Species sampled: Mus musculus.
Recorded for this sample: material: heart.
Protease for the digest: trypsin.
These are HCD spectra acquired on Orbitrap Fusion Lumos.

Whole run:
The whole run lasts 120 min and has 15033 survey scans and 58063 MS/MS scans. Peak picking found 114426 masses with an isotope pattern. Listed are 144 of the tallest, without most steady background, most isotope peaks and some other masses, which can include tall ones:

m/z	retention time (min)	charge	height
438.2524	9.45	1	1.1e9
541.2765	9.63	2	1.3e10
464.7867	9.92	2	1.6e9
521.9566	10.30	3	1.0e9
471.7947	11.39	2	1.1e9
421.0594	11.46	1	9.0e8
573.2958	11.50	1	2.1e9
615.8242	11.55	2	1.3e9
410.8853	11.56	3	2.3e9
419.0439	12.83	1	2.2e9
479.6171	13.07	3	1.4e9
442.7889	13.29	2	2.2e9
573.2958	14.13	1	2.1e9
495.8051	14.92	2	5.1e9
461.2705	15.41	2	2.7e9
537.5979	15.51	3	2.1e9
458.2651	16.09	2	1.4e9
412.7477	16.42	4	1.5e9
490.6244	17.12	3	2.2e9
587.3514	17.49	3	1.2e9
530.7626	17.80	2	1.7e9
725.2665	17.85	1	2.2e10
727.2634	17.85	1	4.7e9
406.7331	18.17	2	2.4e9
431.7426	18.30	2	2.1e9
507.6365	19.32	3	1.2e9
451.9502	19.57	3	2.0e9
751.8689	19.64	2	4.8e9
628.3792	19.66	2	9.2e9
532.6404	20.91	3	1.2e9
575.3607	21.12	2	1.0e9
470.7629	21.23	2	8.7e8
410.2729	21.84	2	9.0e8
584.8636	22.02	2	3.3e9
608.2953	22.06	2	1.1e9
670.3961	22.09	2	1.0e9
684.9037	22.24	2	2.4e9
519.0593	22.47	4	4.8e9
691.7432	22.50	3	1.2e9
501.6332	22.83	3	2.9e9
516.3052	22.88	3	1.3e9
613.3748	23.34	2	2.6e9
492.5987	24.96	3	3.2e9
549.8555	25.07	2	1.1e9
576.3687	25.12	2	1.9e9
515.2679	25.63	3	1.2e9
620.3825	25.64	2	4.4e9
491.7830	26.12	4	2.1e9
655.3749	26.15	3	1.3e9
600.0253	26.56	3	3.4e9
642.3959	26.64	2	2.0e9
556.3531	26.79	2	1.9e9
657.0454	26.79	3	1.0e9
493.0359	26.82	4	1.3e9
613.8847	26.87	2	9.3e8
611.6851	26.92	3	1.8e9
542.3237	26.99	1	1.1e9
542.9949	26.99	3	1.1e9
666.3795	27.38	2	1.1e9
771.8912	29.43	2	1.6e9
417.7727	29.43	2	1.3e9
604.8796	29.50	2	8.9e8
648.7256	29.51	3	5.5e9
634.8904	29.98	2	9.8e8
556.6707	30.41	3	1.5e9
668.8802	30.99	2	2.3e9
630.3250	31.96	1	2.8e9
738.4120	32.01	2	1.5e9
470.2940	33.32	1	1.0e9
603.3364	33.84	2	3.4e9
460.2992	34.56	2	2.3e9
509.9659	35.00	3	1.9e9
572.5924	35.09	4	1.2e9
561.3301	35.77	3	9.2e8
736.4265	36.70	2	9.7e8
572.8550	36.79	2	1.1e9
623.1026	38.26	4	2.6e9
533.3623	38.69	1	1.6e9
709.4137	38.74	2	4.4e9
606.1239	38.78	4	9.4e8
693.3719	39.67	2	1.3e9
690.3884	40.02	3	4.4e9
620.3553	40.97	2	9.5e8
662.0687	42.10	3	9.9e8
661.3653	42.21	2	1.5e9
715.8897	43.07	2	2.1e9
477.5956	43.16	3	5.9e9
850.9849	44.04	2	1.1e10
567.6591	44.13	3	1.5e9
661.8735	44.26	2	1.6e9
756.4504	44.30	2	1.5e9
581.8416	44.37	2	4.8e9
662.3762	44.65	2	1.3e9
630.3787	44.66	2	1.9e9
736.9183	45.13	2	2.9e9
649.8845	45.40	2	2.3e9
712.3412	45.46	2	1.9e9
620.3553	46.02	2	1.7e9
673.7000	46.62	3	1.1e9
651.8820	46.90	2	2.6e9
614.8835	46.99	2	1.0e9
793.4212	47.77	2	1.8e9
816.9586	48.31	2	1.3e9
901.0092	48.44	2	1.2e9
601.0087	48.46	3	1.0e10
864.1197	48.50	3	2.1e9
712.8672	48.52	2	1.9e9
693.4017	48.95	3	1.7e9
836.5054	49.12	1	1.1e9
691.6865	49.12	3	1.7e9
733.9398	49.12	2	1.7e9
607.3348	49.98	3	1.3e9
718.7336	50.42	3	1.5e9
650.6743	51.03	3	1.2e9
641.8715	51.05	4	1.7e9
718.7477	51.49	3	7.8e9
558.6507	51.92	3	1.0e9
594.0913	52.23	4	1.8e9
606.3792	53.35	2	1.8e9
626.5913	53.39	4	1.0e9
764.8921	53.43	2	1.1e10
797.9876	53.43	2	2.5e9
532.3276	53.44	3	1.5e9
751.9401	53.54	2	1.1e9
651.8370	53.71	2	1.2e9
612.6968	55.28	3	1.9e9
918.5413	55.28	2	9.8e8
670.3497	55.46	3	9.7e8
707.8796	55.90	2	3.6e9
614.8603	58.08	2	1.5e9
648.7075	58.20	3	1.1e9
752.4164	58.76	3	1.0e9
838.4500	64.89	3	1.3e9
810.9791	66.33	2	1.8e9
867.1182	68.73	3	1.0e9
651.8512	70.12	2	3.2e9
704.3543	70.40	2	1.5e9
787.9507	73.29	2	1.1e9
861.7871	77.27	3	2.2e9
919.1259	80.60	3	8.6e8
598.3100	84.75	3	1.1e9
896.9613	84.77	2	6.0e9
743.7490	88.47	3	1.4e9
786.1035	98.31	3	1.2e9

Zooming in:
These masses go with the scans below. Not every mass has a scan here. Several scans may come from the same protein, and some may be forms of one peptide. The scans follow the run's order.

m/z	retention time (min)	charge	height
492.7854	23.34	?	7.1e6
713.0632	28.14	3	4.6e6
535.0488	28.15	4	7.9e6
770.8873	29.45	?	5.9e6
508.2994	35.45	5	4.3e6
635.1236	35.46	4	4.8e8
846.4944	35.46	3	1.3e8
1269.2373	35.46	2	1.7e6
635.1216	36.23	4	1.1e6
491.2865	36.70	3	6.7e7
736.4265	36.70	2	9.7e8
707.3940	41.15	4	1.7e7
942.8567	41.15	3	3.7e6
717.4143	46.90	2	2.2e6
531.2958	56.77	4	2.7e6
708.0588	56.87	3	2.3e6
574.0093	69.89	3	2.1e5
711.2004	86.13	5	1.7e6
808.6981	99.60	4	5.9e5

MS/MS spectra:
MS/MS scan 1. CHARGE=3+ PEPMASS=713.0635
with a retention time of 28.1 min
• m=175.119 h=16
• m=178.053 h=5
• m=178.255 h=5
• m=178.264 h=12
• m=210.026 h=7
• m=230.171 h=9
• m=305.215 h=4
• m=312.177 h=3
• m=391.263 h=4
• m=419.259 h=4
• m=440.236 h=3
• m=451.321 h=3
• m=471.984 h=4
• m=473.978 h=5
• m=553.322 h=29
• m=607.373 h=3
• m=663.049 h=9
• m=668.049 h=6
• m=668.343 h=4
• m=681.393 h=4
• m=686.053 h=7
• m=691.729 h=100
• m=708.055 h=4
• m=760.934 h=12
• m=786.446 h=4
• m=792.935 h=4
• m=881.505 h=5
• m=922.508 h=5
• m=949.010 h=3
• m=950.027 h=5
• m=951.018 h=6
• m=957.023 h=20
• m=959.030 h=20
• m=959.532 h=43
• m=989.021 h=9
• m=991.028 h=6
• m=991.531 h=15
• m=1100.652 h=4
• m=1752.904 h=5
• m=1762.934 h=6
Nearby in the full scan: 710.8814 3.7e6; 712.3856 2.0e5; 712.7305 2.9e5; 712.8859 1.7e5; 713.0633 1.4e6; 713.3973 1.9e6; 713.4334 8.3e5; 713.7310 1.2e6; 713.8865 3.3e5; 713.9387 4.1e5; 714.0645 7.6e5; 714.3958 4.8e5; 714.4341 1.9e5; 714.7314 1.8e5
Match: [TMTpro]-NM[Oxidation]EQTIK[TMTpro]DLQHR, probability 99%
Fragment matches: y1 = 175.119; cleaved tag = 305.215; y2 = 312.177; a1 = 391.263; b1 = 419.259; y3 = 440.236; y4 = 553.322; y7(2+) = 607.373; y5 = 668.343; precursor-CH4SO(3+) = 691.729; y10(2+) = 786.446; b8(2+) = 792.935; y6 = 1100.652

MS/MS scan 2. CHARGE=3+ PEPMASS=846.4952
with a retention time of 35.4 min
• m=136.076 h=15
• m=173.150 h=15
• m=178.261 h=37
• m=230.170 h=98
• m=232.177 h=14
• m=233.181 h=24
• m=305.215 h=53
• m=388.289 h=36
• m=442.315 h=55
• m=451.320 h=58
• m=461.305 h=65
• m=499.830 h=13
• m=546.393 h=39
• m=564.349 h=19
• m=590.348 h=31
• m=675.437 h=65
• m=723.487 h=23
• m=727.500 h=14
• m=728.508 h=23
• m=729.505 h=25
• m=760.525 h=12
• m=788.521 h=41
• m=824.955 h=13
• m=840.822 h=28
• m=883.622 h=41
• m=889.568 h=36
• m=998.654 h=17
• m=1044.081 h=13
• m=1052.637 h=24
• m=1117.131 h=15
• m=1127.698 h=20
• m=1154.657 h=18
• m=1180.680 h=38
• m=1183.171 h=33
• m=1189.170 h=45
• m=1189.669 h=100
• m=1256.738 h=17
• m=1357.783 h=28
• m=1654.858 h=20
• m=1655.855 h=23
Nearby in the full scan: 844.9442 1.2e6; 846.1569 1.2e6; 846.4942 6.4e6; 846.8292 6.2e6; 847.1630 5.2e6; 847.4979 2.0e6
Match: IK[TMTpro]ELTYQTEEDK[TMTpro]K[TMTpro], probability 99%
Fragment matches: immonium Y = 136.076; cleaved tag = 305.215; y2(2+) = 442.315; y1 = 451.320; y3(2+) = 499.830; b2 = 546.393; y4(2+) = 564.349; b3 = 675.437; a4 = 760.525; b4 = 788.521; y8(2+) = 824.955; precursor-NH3(3+) = 840.822; y2 = 883.622; b5 = 889.568; y3 = 998.654; b12(2+) = 1044.081; b6 = 1052.637; y4 = 1127.698; b7 = 1180.680; y5 = 1256.738; y6 = 1357.783; b11 = 1654.858; b11 M+1 = 1655.855

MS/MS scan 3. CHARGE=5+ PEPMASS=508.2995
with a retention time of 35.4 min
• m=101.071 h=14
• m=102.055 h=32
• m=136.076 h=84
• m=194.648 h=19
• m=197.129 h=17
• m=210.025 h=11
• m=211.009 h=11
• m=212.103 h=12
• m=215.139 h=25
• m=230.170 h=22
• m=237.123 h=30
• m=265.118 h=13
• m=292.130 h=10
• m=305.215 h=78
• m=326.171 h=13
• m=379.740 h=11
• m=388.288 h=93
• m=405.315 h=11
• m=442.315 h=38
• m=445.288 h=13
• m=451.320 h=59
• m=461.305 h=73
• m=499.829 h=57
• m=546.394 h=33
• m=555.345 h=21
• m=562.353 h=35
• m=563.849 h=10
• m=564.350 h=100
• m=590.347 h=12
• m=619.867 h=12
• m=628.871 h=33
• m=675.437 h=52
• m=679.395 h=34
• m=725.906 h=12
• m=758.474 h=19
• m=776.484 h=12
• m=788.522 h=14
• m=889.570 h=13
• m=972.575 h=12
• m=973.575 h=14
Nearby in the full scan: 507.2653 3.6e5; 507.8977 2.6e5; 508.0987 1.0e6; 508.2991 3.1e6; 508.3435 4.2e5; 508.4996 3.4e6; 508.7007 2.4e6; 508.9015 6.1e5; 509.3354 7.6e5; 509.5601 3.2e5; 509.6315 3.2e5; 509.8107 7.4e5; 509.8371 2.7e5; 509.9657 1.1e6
The same neutral mass as scan 2, in a different charge state and at about the same time. The peaks in common include scan 2's b2, b3, b4, b5, y1, y2(2+), y3(2+) and y4(2+).
Match: IK[TMTpro]ELTYQTEEDK[TMTpro]K[TMTpro], probability 99%
Fragment matches: immonium Q = 101.071; immonium E = 102.055; immonium Y = 136.076; internal LT-H2O = 197.129; internal LT = 215.139; internal TY-CO = 237.123; internal TY = 265.118; internal YQ = 292.130; cleaved tag = 305.215; y2(2+) = 442.315; b5(2+) = 445.288; y1 = 451.320; y3(2+) = 499.829; b2 = 546.394; y4-H2O(2+) = 555.345; internal K[TMTpro]E = 562.353; y4(2+) = 564.350; y5-H2O(2+) = 619.867; y5(2+) = 628.871; b3 = 675.437; y6(2+) = 679.395; internal K[TMTpro]ELT = 776.484; b4 = 788.522; b5 = 889.570

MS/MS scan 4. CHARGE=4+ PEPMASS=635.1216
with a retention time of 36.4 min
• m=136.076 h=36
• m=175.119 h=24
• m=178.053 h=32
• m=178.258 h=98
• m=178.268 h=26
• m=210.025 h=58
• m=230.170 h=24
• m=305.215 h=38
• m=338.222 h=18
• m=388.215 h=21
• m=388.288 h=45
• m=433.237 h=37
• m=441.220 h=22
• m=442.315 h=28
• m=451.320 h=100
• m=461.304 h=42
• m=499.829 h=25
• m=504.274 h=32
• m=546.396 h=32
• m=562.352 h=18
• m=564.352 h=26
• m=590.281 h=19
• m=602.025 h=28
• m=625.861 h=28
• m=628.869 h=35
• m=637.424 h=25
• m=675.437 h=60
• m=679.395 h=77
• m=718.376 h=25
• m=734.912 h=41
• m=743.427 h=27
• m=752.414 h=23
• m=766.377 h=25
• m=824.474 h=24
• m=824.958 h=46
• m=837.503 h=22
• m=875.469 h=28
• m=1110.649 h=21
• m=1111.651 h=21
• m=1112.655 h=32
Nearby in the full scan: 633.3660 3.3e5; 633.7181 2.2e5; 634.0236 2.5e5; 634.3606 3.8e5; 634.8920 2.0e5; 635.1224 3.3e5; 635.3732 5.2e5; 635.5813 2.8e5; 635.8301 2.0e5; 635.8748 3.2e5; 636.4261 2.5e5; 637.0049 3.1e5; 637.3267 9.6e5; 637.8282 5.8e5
Same neutral mass as scan 3, in a different charge state. The peaks in common include scan 3's b2, b3, y1, y2(2+), y3(2+), y4(2+), y5(2+) and y6(2+).
Match: IK[TMTpro]ELTYQTEEDK[TMTpro]K[TMTpro], probability 99%
Fragment matches: immonium Y = 136.076; cleaved tag = 305.215; b3(2+) = 338.222; y2(2+) = 442.315; y1 = 451.320; y3(2+) = 499.829; b2 = 546.396; internal K[TMTpro]E = 562.352; y4(2+) = 564.352; y5(2+) = 628.869; b3 = 675.437; y6(2+) = 679.395; y7-NH3(2+) = 734.912; y7(2+) = 743.427; y8(2+) = 824.958

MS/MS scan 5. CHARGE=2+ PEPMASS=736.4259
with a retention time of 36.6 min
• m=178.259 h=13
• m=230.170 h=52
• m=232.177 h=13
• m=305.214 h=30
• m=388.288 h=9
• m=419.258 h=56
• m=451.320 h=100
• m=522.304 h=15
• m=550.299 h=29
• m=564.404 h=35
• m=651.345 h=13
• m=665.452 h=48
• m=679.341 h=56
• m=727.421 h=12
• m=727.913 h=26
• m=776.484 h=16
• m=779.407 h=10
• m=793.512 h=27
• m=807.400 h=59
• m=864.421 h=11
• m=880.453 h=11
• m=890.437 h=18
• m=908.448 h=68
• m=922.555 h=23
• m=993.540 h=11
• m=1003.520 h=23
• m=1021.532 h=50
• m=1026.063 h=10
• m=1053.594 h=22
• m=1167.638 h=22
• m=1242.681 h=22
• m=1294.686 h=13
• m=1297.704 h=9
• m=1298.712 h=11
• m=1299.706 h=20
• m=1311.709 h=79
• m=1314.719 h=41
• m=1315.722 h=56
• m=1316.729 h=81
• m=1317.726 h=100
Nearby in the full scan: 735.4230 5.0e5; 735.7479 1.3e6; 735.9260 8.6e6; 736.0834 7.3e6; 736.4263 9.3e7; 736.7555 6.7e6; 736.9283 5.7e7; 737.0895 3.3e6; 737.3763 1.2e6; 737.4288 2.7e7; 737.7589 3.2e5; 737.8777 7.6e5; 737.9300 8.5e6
Match: [TMTpro]-NMEQTIK[TMTpro], probability 99%
Fragment matches: cleaved tag = 305.214; b1 = 419.258; y1 = 451.320; a2 = 522.304; b2 = 550.299; y2 = 564.404; a3 = 651.345; y3 = 665.452; b3 = 679.341; precursor-H2O(2+) = 727.421; precursor-NH3(2+) = 727.913; y4-NH3 = 776.484; a4 = 779.407; y4 = 793.512; b4 = 807.400; a5 = 880.453; b5-H2O = 890.437; b5 = 908.448; y5 = 922.555; a6 = 993.540; b6-H2O = 1003.520; b6 = 1021.532; y6 = 1053.594

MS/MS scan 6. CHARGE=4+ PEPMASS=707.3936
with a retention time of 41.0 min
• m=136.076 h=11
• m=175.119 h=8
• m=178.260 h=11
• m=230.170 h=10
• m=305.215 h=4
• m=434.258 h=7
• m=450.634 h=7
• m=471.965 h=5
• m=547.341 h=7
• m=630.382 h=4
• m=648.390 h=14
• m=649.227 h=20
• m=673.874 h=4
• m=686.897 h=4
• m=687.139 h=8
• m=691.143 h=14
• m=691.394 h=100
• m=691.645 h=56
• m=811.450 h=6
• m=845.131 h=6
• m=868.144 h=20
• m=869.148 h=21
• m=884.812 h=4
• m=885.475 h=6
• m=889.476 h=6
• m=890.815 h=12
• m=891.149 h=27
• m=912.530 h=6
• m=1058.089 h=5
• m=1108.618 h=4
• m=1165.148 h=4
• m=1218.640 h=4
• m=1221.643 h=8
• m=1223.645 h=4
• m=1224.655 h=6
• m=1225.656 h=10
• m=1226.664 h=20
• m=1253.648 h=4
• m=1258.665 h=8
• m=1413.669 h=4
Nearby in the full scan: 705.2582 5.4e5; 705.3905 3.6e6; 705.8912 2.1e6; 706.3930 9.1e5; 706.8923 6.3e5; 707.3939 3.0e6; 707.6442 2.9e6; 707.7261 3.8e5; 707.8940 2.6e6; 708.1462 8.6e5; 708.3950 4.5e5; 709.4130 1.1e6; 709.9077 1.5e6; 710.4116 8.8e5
Match: [TMTpro]-ELTYQTEEDK[TMTpro]K[TMTpro]NLM[Oxidation]R, probability 90%
Fragment matches: immonium Y = 136.076; y1 = 175.119; cleaved tag = 305.215; b1 = 434.258; y6(3+) = 471.965; b2 = 547.341; b3-H2O = 630.382; b3 = 648.390; precursor-CH4SO(4+) = 691.394; precursor-CH4SO(4+) M+1 = 691.645; b4 = 811.450; b14(3+) = 884.812; y9-NH3(2+) = 885.475; b9 = 1413.669

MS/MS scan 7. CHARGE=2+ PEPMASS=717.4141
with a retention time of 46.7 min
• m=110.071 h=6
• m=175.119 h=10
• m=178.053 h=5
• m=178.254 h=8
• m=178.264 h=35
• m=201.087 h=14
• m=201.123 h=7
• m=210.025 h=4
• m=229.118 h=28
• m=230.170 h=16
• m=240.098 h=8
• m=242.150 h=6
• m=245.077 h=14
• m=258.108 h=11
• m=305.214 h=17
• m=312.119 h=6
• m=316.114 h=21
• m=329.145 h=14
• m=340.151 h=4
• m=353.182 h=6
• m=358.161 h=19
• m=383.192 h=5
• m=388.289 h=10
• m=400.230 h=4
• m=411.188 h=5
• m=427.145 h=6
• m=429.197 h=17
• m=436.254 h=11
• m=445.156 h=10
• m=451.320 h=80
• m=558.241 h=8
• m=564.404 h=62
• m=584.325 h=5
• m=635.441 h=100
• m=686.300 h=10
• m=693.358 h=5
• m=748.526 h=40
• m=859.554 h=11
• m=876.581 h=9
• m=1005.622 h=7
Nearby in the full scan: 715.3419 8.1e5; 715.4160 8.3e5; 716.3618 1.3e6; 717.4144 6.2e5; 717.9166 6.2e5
Match: LDEAEQLALK[TMTpro], probability 50%; else LDEAEQIALK[TMTpro], probability 50%
Fragment matches, assuming the first: internal EA = 201.087; a2 = 201.123; b2 = 229.118; internal EQ-H2O = 240.098; internal QL = 242.150; internal DE = 245.077; internal EQ = 258.108; cleaved tag = 305.214; internal DEA = 316.114; internal AEQ = 329.145; b3-H2O = 340.151; b3 = 358.161; b4-H2O = 411.188; b4 = 429.197; internal DEAE = 445.156; y1 = 451.320; b5 = 558.241; y2 = 564.404; y3 = 635.441; b6 = 686.300; y4 = 748.526; y5-NH3 = 859.554; y5 = 876.581; y6 = 1005.622

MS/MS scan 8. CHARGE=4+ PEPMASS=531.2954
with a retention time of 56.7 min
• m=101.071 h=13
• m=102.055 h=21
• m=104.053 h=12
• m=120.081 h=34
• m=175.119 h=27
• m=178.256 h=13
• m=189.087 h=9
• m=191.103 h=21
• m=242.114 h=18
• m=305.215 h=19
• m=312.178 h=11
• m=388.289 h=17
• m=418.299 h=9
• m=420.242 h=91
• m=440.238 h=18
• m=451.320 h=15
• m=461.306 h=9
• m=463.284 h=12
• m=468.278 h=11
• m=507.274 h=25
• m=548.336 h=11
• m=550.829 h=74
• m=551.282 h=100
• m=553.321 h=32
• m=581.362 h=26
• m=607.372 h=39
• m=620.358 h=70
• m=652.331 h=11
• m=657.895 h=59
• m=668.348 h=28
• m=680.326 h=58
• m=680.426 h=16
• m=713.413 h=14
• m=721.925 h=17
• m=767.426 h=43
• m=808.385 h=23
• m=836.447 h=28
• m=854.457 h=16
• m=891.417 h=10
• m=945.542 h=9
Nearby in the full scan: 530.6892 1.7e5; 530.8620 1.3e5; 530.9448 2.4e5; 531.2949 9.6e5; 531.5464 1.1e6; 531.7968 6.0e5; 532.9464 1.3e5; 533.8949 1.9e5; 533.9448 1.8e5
Compared with scan 1, this peptide measures about 15.02 Da lighter. Shared peaks include scan 1's y1, y2, y3, y4, y5 and y7(2+).
Match: [TMTpro]-N[Deamidated]MEQTIK[TMTpro]DLQHR, probability 99%
Fragment matches: immonium Q = 101.071; immonium E = 102.055; immonium M = 104.053; y1 = 175.119; cleaved tag = 305.215; y2 = 312.178; b1 = 420.242; y3 = 440.238; internal K[TMTpro]D = 548.336; y6(2+) = 550.829; b2 = 551.282; y4 = 553.321; y7(2+) = 607.372; a3 = 652.331; y8(2+) = 657.895; y5 = 668.348; b3 = 680.326; y9-NH3(2+) = 713.413; y9(2+) = 721.925; b4 = 808.385; b5-H2O = 891.417

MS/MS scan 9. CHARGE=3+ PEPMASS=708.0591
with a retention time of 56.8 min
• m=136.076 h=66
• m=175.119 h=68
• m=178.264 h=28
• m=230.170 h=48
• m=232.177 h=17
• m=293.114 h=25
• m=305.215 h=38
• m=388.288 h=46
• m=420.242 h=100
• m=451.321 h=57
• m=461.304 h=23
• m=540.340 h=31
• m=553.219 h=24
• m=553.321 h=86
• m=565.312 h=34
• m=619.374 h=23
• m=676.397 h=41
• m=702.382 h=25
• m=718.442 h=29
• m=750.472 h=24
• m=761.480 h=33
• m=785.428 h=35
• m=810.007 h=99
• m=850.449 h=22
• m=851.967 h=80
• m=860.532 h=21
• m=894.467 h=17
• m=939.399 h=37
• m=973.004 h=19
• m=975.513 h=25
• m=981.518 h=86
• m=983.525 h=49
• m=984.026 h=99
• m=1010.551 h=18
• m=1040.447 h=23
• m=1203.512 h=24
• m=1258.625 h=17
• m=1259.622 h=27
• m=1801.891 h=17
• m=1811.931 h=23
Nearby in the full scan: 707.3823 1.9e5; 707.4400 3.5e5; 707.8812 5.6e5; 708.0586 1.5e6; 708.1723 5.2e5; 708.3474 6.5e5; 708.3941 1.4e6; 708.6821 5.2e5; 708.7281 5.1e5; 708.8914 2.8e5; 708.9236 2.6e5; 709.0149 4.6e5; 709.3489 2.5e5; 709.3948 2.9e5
Match: [TMTpro]-N[Deamidated]MEQTIK[TMTpro]DLQHR, probability 40%; else other, probability 60%
Fragment matches: y1 = 175.119; cleaved tag = 305.215; b1 = 420.242; y4 = 553.321; precursor-NH3(3+) = 702.382; b8(2+) = 785.428; y11(2+) = 851.967

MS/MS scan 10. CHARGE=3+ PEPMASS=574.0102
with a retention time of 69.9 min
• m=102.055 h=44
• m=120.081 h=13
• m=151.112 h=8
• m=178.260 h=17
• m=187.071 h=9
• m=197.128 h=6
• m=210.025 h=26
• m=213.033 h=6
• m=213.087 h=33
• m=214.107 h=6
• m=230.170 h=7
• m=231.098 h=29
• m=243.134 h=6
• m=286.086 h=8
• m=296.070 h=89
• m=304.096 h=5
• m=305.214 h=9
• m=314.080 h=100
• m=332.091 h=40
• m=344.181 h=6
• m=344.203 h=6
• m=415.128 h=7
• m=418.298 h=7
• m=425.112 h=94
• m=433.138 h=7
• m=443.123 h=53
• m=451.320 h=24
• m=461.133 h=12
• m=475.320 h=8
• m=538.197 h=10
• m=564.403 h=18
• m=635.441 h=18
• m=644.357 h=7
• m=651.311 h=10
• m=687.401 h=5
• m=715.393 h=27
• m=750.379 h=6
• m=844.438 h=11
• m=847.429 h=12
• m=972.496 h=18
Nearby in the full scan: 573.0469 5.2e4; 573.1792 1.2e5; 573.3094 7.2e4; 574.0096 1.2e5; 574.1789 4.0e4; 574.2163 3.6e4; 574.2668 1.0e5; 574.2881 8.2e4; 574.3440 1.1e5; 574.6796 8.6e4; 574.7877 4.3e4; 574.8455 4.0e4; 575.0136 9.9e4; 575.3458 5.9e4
Match: [TMTpro]-LD[Dehydrated]EAEQLALK[TMTpro], probability 35%; else [TMTpro]-LD[Dehydrated]EAEQIALK[TMTpro], probability 35%; else [TMTpro]-LDE[Dehydrated]AEQLALK[TMTpro], probability 20%
Fragment matches, assuming the first: immonium E = 102.055; cleaved tag = 305.214; b1 = 418.298; y1 = 451.320; y2 = 564.403; y3 = 635.441; b3 = 644.357; a4 = 687.401; b4 = 715.393; b5 = 844.438; b6 = 972.496

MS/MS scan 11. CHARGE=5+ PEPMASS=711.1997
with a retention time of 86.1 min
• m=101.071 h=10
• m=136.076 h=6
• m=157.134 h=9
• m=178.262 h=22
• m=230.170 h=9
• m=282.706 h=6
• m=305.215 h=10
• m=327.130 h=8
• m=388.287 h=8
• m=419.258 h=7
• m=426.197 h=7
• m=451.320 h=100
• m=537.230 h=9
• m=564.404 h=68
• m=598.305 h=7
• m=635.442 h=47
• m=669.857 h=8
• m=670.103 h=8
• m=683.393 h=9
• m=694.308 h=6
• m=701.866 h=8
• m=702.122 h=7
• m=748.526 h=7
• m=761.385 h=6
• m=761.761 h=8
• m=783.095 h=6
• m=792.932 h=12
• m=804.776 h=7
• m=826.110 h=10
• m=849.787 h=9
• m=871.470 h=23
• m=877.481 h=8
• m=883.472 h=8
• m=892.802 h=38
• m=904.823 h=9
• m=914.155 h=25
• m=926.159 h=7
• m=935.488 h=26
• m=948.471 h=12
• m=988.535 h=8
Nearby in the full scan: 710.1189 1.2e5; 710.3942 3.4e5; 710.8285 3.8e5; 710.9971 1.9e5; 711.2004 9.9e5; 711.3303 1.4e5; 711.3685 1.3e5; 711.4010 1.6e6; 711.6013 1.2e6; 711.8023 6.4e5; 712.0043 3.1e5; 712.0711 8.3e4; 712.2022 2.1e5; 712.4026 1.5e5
Against scan 5, this peptide measures about 2080.12 Da heavier. The peaks in common include that scan's b1, y1 and y2.
Match: [TMTpro]-NM[Oxidation]EQTIK[TMTpro]DLQHRLDEAEQIALK[TMTpro], probability 90%
Fragment matches: immonium Q = 101.071; y2(2+) = 282.706; cleaved tag = 305.215; b1 = 419.258; y1 = 451.320; y2 = 564.404; y3 = 635.442; y4 = 748.526; b14(3+) = 783.095; b8(2+) = 792.932; b15(3+) = 826.110; b16(3+) = 849.787; b17(3+) = 892.802; b18(3+) = 935.488

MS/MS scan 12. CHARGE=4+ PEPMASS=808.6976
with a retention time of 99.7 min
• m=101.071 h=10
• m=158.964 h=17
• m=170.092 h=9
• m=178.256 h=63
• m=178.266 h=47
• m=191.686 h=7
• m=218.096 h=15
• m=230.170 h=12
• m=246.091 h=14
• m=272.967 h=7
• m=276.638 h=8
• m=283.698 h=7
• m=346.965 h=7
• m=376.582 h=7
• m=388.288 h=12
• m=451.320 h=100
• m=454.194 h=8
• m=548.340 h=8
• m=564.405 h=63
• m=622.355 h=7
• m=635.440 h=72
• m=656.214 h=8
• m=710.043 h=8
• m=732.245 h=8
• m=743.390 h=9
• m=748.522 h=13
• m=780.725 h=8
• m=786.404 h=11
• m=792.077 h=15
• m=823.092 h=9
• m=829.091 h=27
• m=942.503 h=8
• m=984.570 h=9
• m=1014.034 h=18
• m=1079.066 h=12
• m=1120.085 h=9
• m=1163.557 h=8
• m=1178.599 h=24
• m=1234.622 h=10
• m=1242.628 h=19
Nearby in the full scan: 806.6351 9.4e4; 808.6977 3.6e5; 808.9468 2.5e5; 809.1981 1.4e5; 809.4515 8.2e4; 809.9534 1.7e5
Compared with scan 11, this peptide measures about 320.20 Da lighter. Shared peaks include that scan's y1, y2, y3 and y4.
Match: NMEQTIK[TMTpro]DLQHRLDEAEQIALK[TMTpro], probability 90%
Fragment matches: immonium Q = 101.071; a2 = 218.096; b2 = 246.091; y1 = 451.320; internal K[TMTpro]D = 548.340; y2 = 564.405; y3 = 635.440; y4 = 748.522; y14(2+) = 984.570; b14(2+) = 1014.034; b17(2+) = 1178.599; b18(2+) = 1242.628

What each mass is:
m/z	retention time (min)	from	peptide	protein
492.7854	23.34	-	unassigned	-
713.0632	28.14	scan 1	[TMTpro]-NM[Oxidation]EQTIK[TMTpro]DLQHR	Myh6 (or a close relative)
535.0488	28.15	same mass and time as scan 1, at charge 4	[TMTpro]-NM[Oxidation]EQTIK[TMTpro]DLQHR	Myh6 (or a close relative)
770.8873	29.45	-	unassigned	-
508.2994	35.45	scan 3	IK[TMTpro]ELTYQTEEDK[TMTpro]K[TMTpro]	Myh6
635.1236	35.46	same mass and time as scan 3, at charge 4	IK[TMTpro]ELTYQTEEDK[TMTpro]K[TMTpro]	Myh6
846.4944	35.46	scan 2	IK[TMTpro]ELTYQTEEDK[TMTpro]K[TMTpro]	Myh6
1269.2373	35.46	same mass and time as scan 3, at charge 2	IK[TMTpro]ELTYQTEEDK[TMTpro]K[TMTpro]	Myh6
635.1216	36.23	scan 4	IK[TMTpro]ELTYQTEEDK[TMTpro]K[TMTpro]	Myh6
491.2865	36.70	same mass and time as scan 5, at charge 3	[TMTpro]-NMEQTIK[TMTpro]	Myh6 (or a close relative)
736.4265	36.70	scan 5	[TMTpro]-NMEQTIK[TMTpro]	Myh6 (or a close relative)
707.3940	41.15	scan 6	[TMTpro]-ELTYQTEEDK[TMTpro]K[TMTpro]NLM[Oxidation]R	Myh6
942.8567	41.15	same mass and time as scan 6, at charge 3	[TMTpro]-ELTYQTEEDK[TMTpro]K[TMTpro]NLM[Oxidation]R	Myh6
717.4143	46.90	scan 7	LDEAEQLALK[TMTpro] (I or L uncertain)	Myh6 (or a close relative)
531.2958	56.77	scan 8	[TMTpro]-N[Deamidated]MEQTIK[TMTpro]DLQHR	Myh6 (or a close relative)
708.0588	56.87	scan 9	[TMTpro]-N[Deamidated]MEQTIK[TMTpro]DLQHR (only a guess)	Myh6 (or a close relative), if the peptide is right
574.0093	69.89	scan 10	[TMTpro]-LD[Dehydrated]EAEQLALK[TMTpro] (site uncertain)	Myh6 (or a close relative)
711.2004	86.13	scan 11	[TMTpro]-NM[Oxidation]EQTIK[TMTpro]DLQHRLDEAEQIALK[TMTpro]	Myh6 (or a close relative)
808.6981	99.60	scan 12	NMEQTIK[TMTpro]DLQHRLDEAEQIALK[TMTpro]	Myh6 (or a close relative)

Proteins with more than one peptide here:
- Scans 1, 2, 3, 4, 5, 6, 7, 8, 10, 11 and 12: 6 peptides of Myosin-6 (Myh6, Q02566). These scans cover residues 1787-1808 and 1849-1865 of its 1938 residues. 4 of the peptides could also come from a close relative. Scan 9 may belong here too.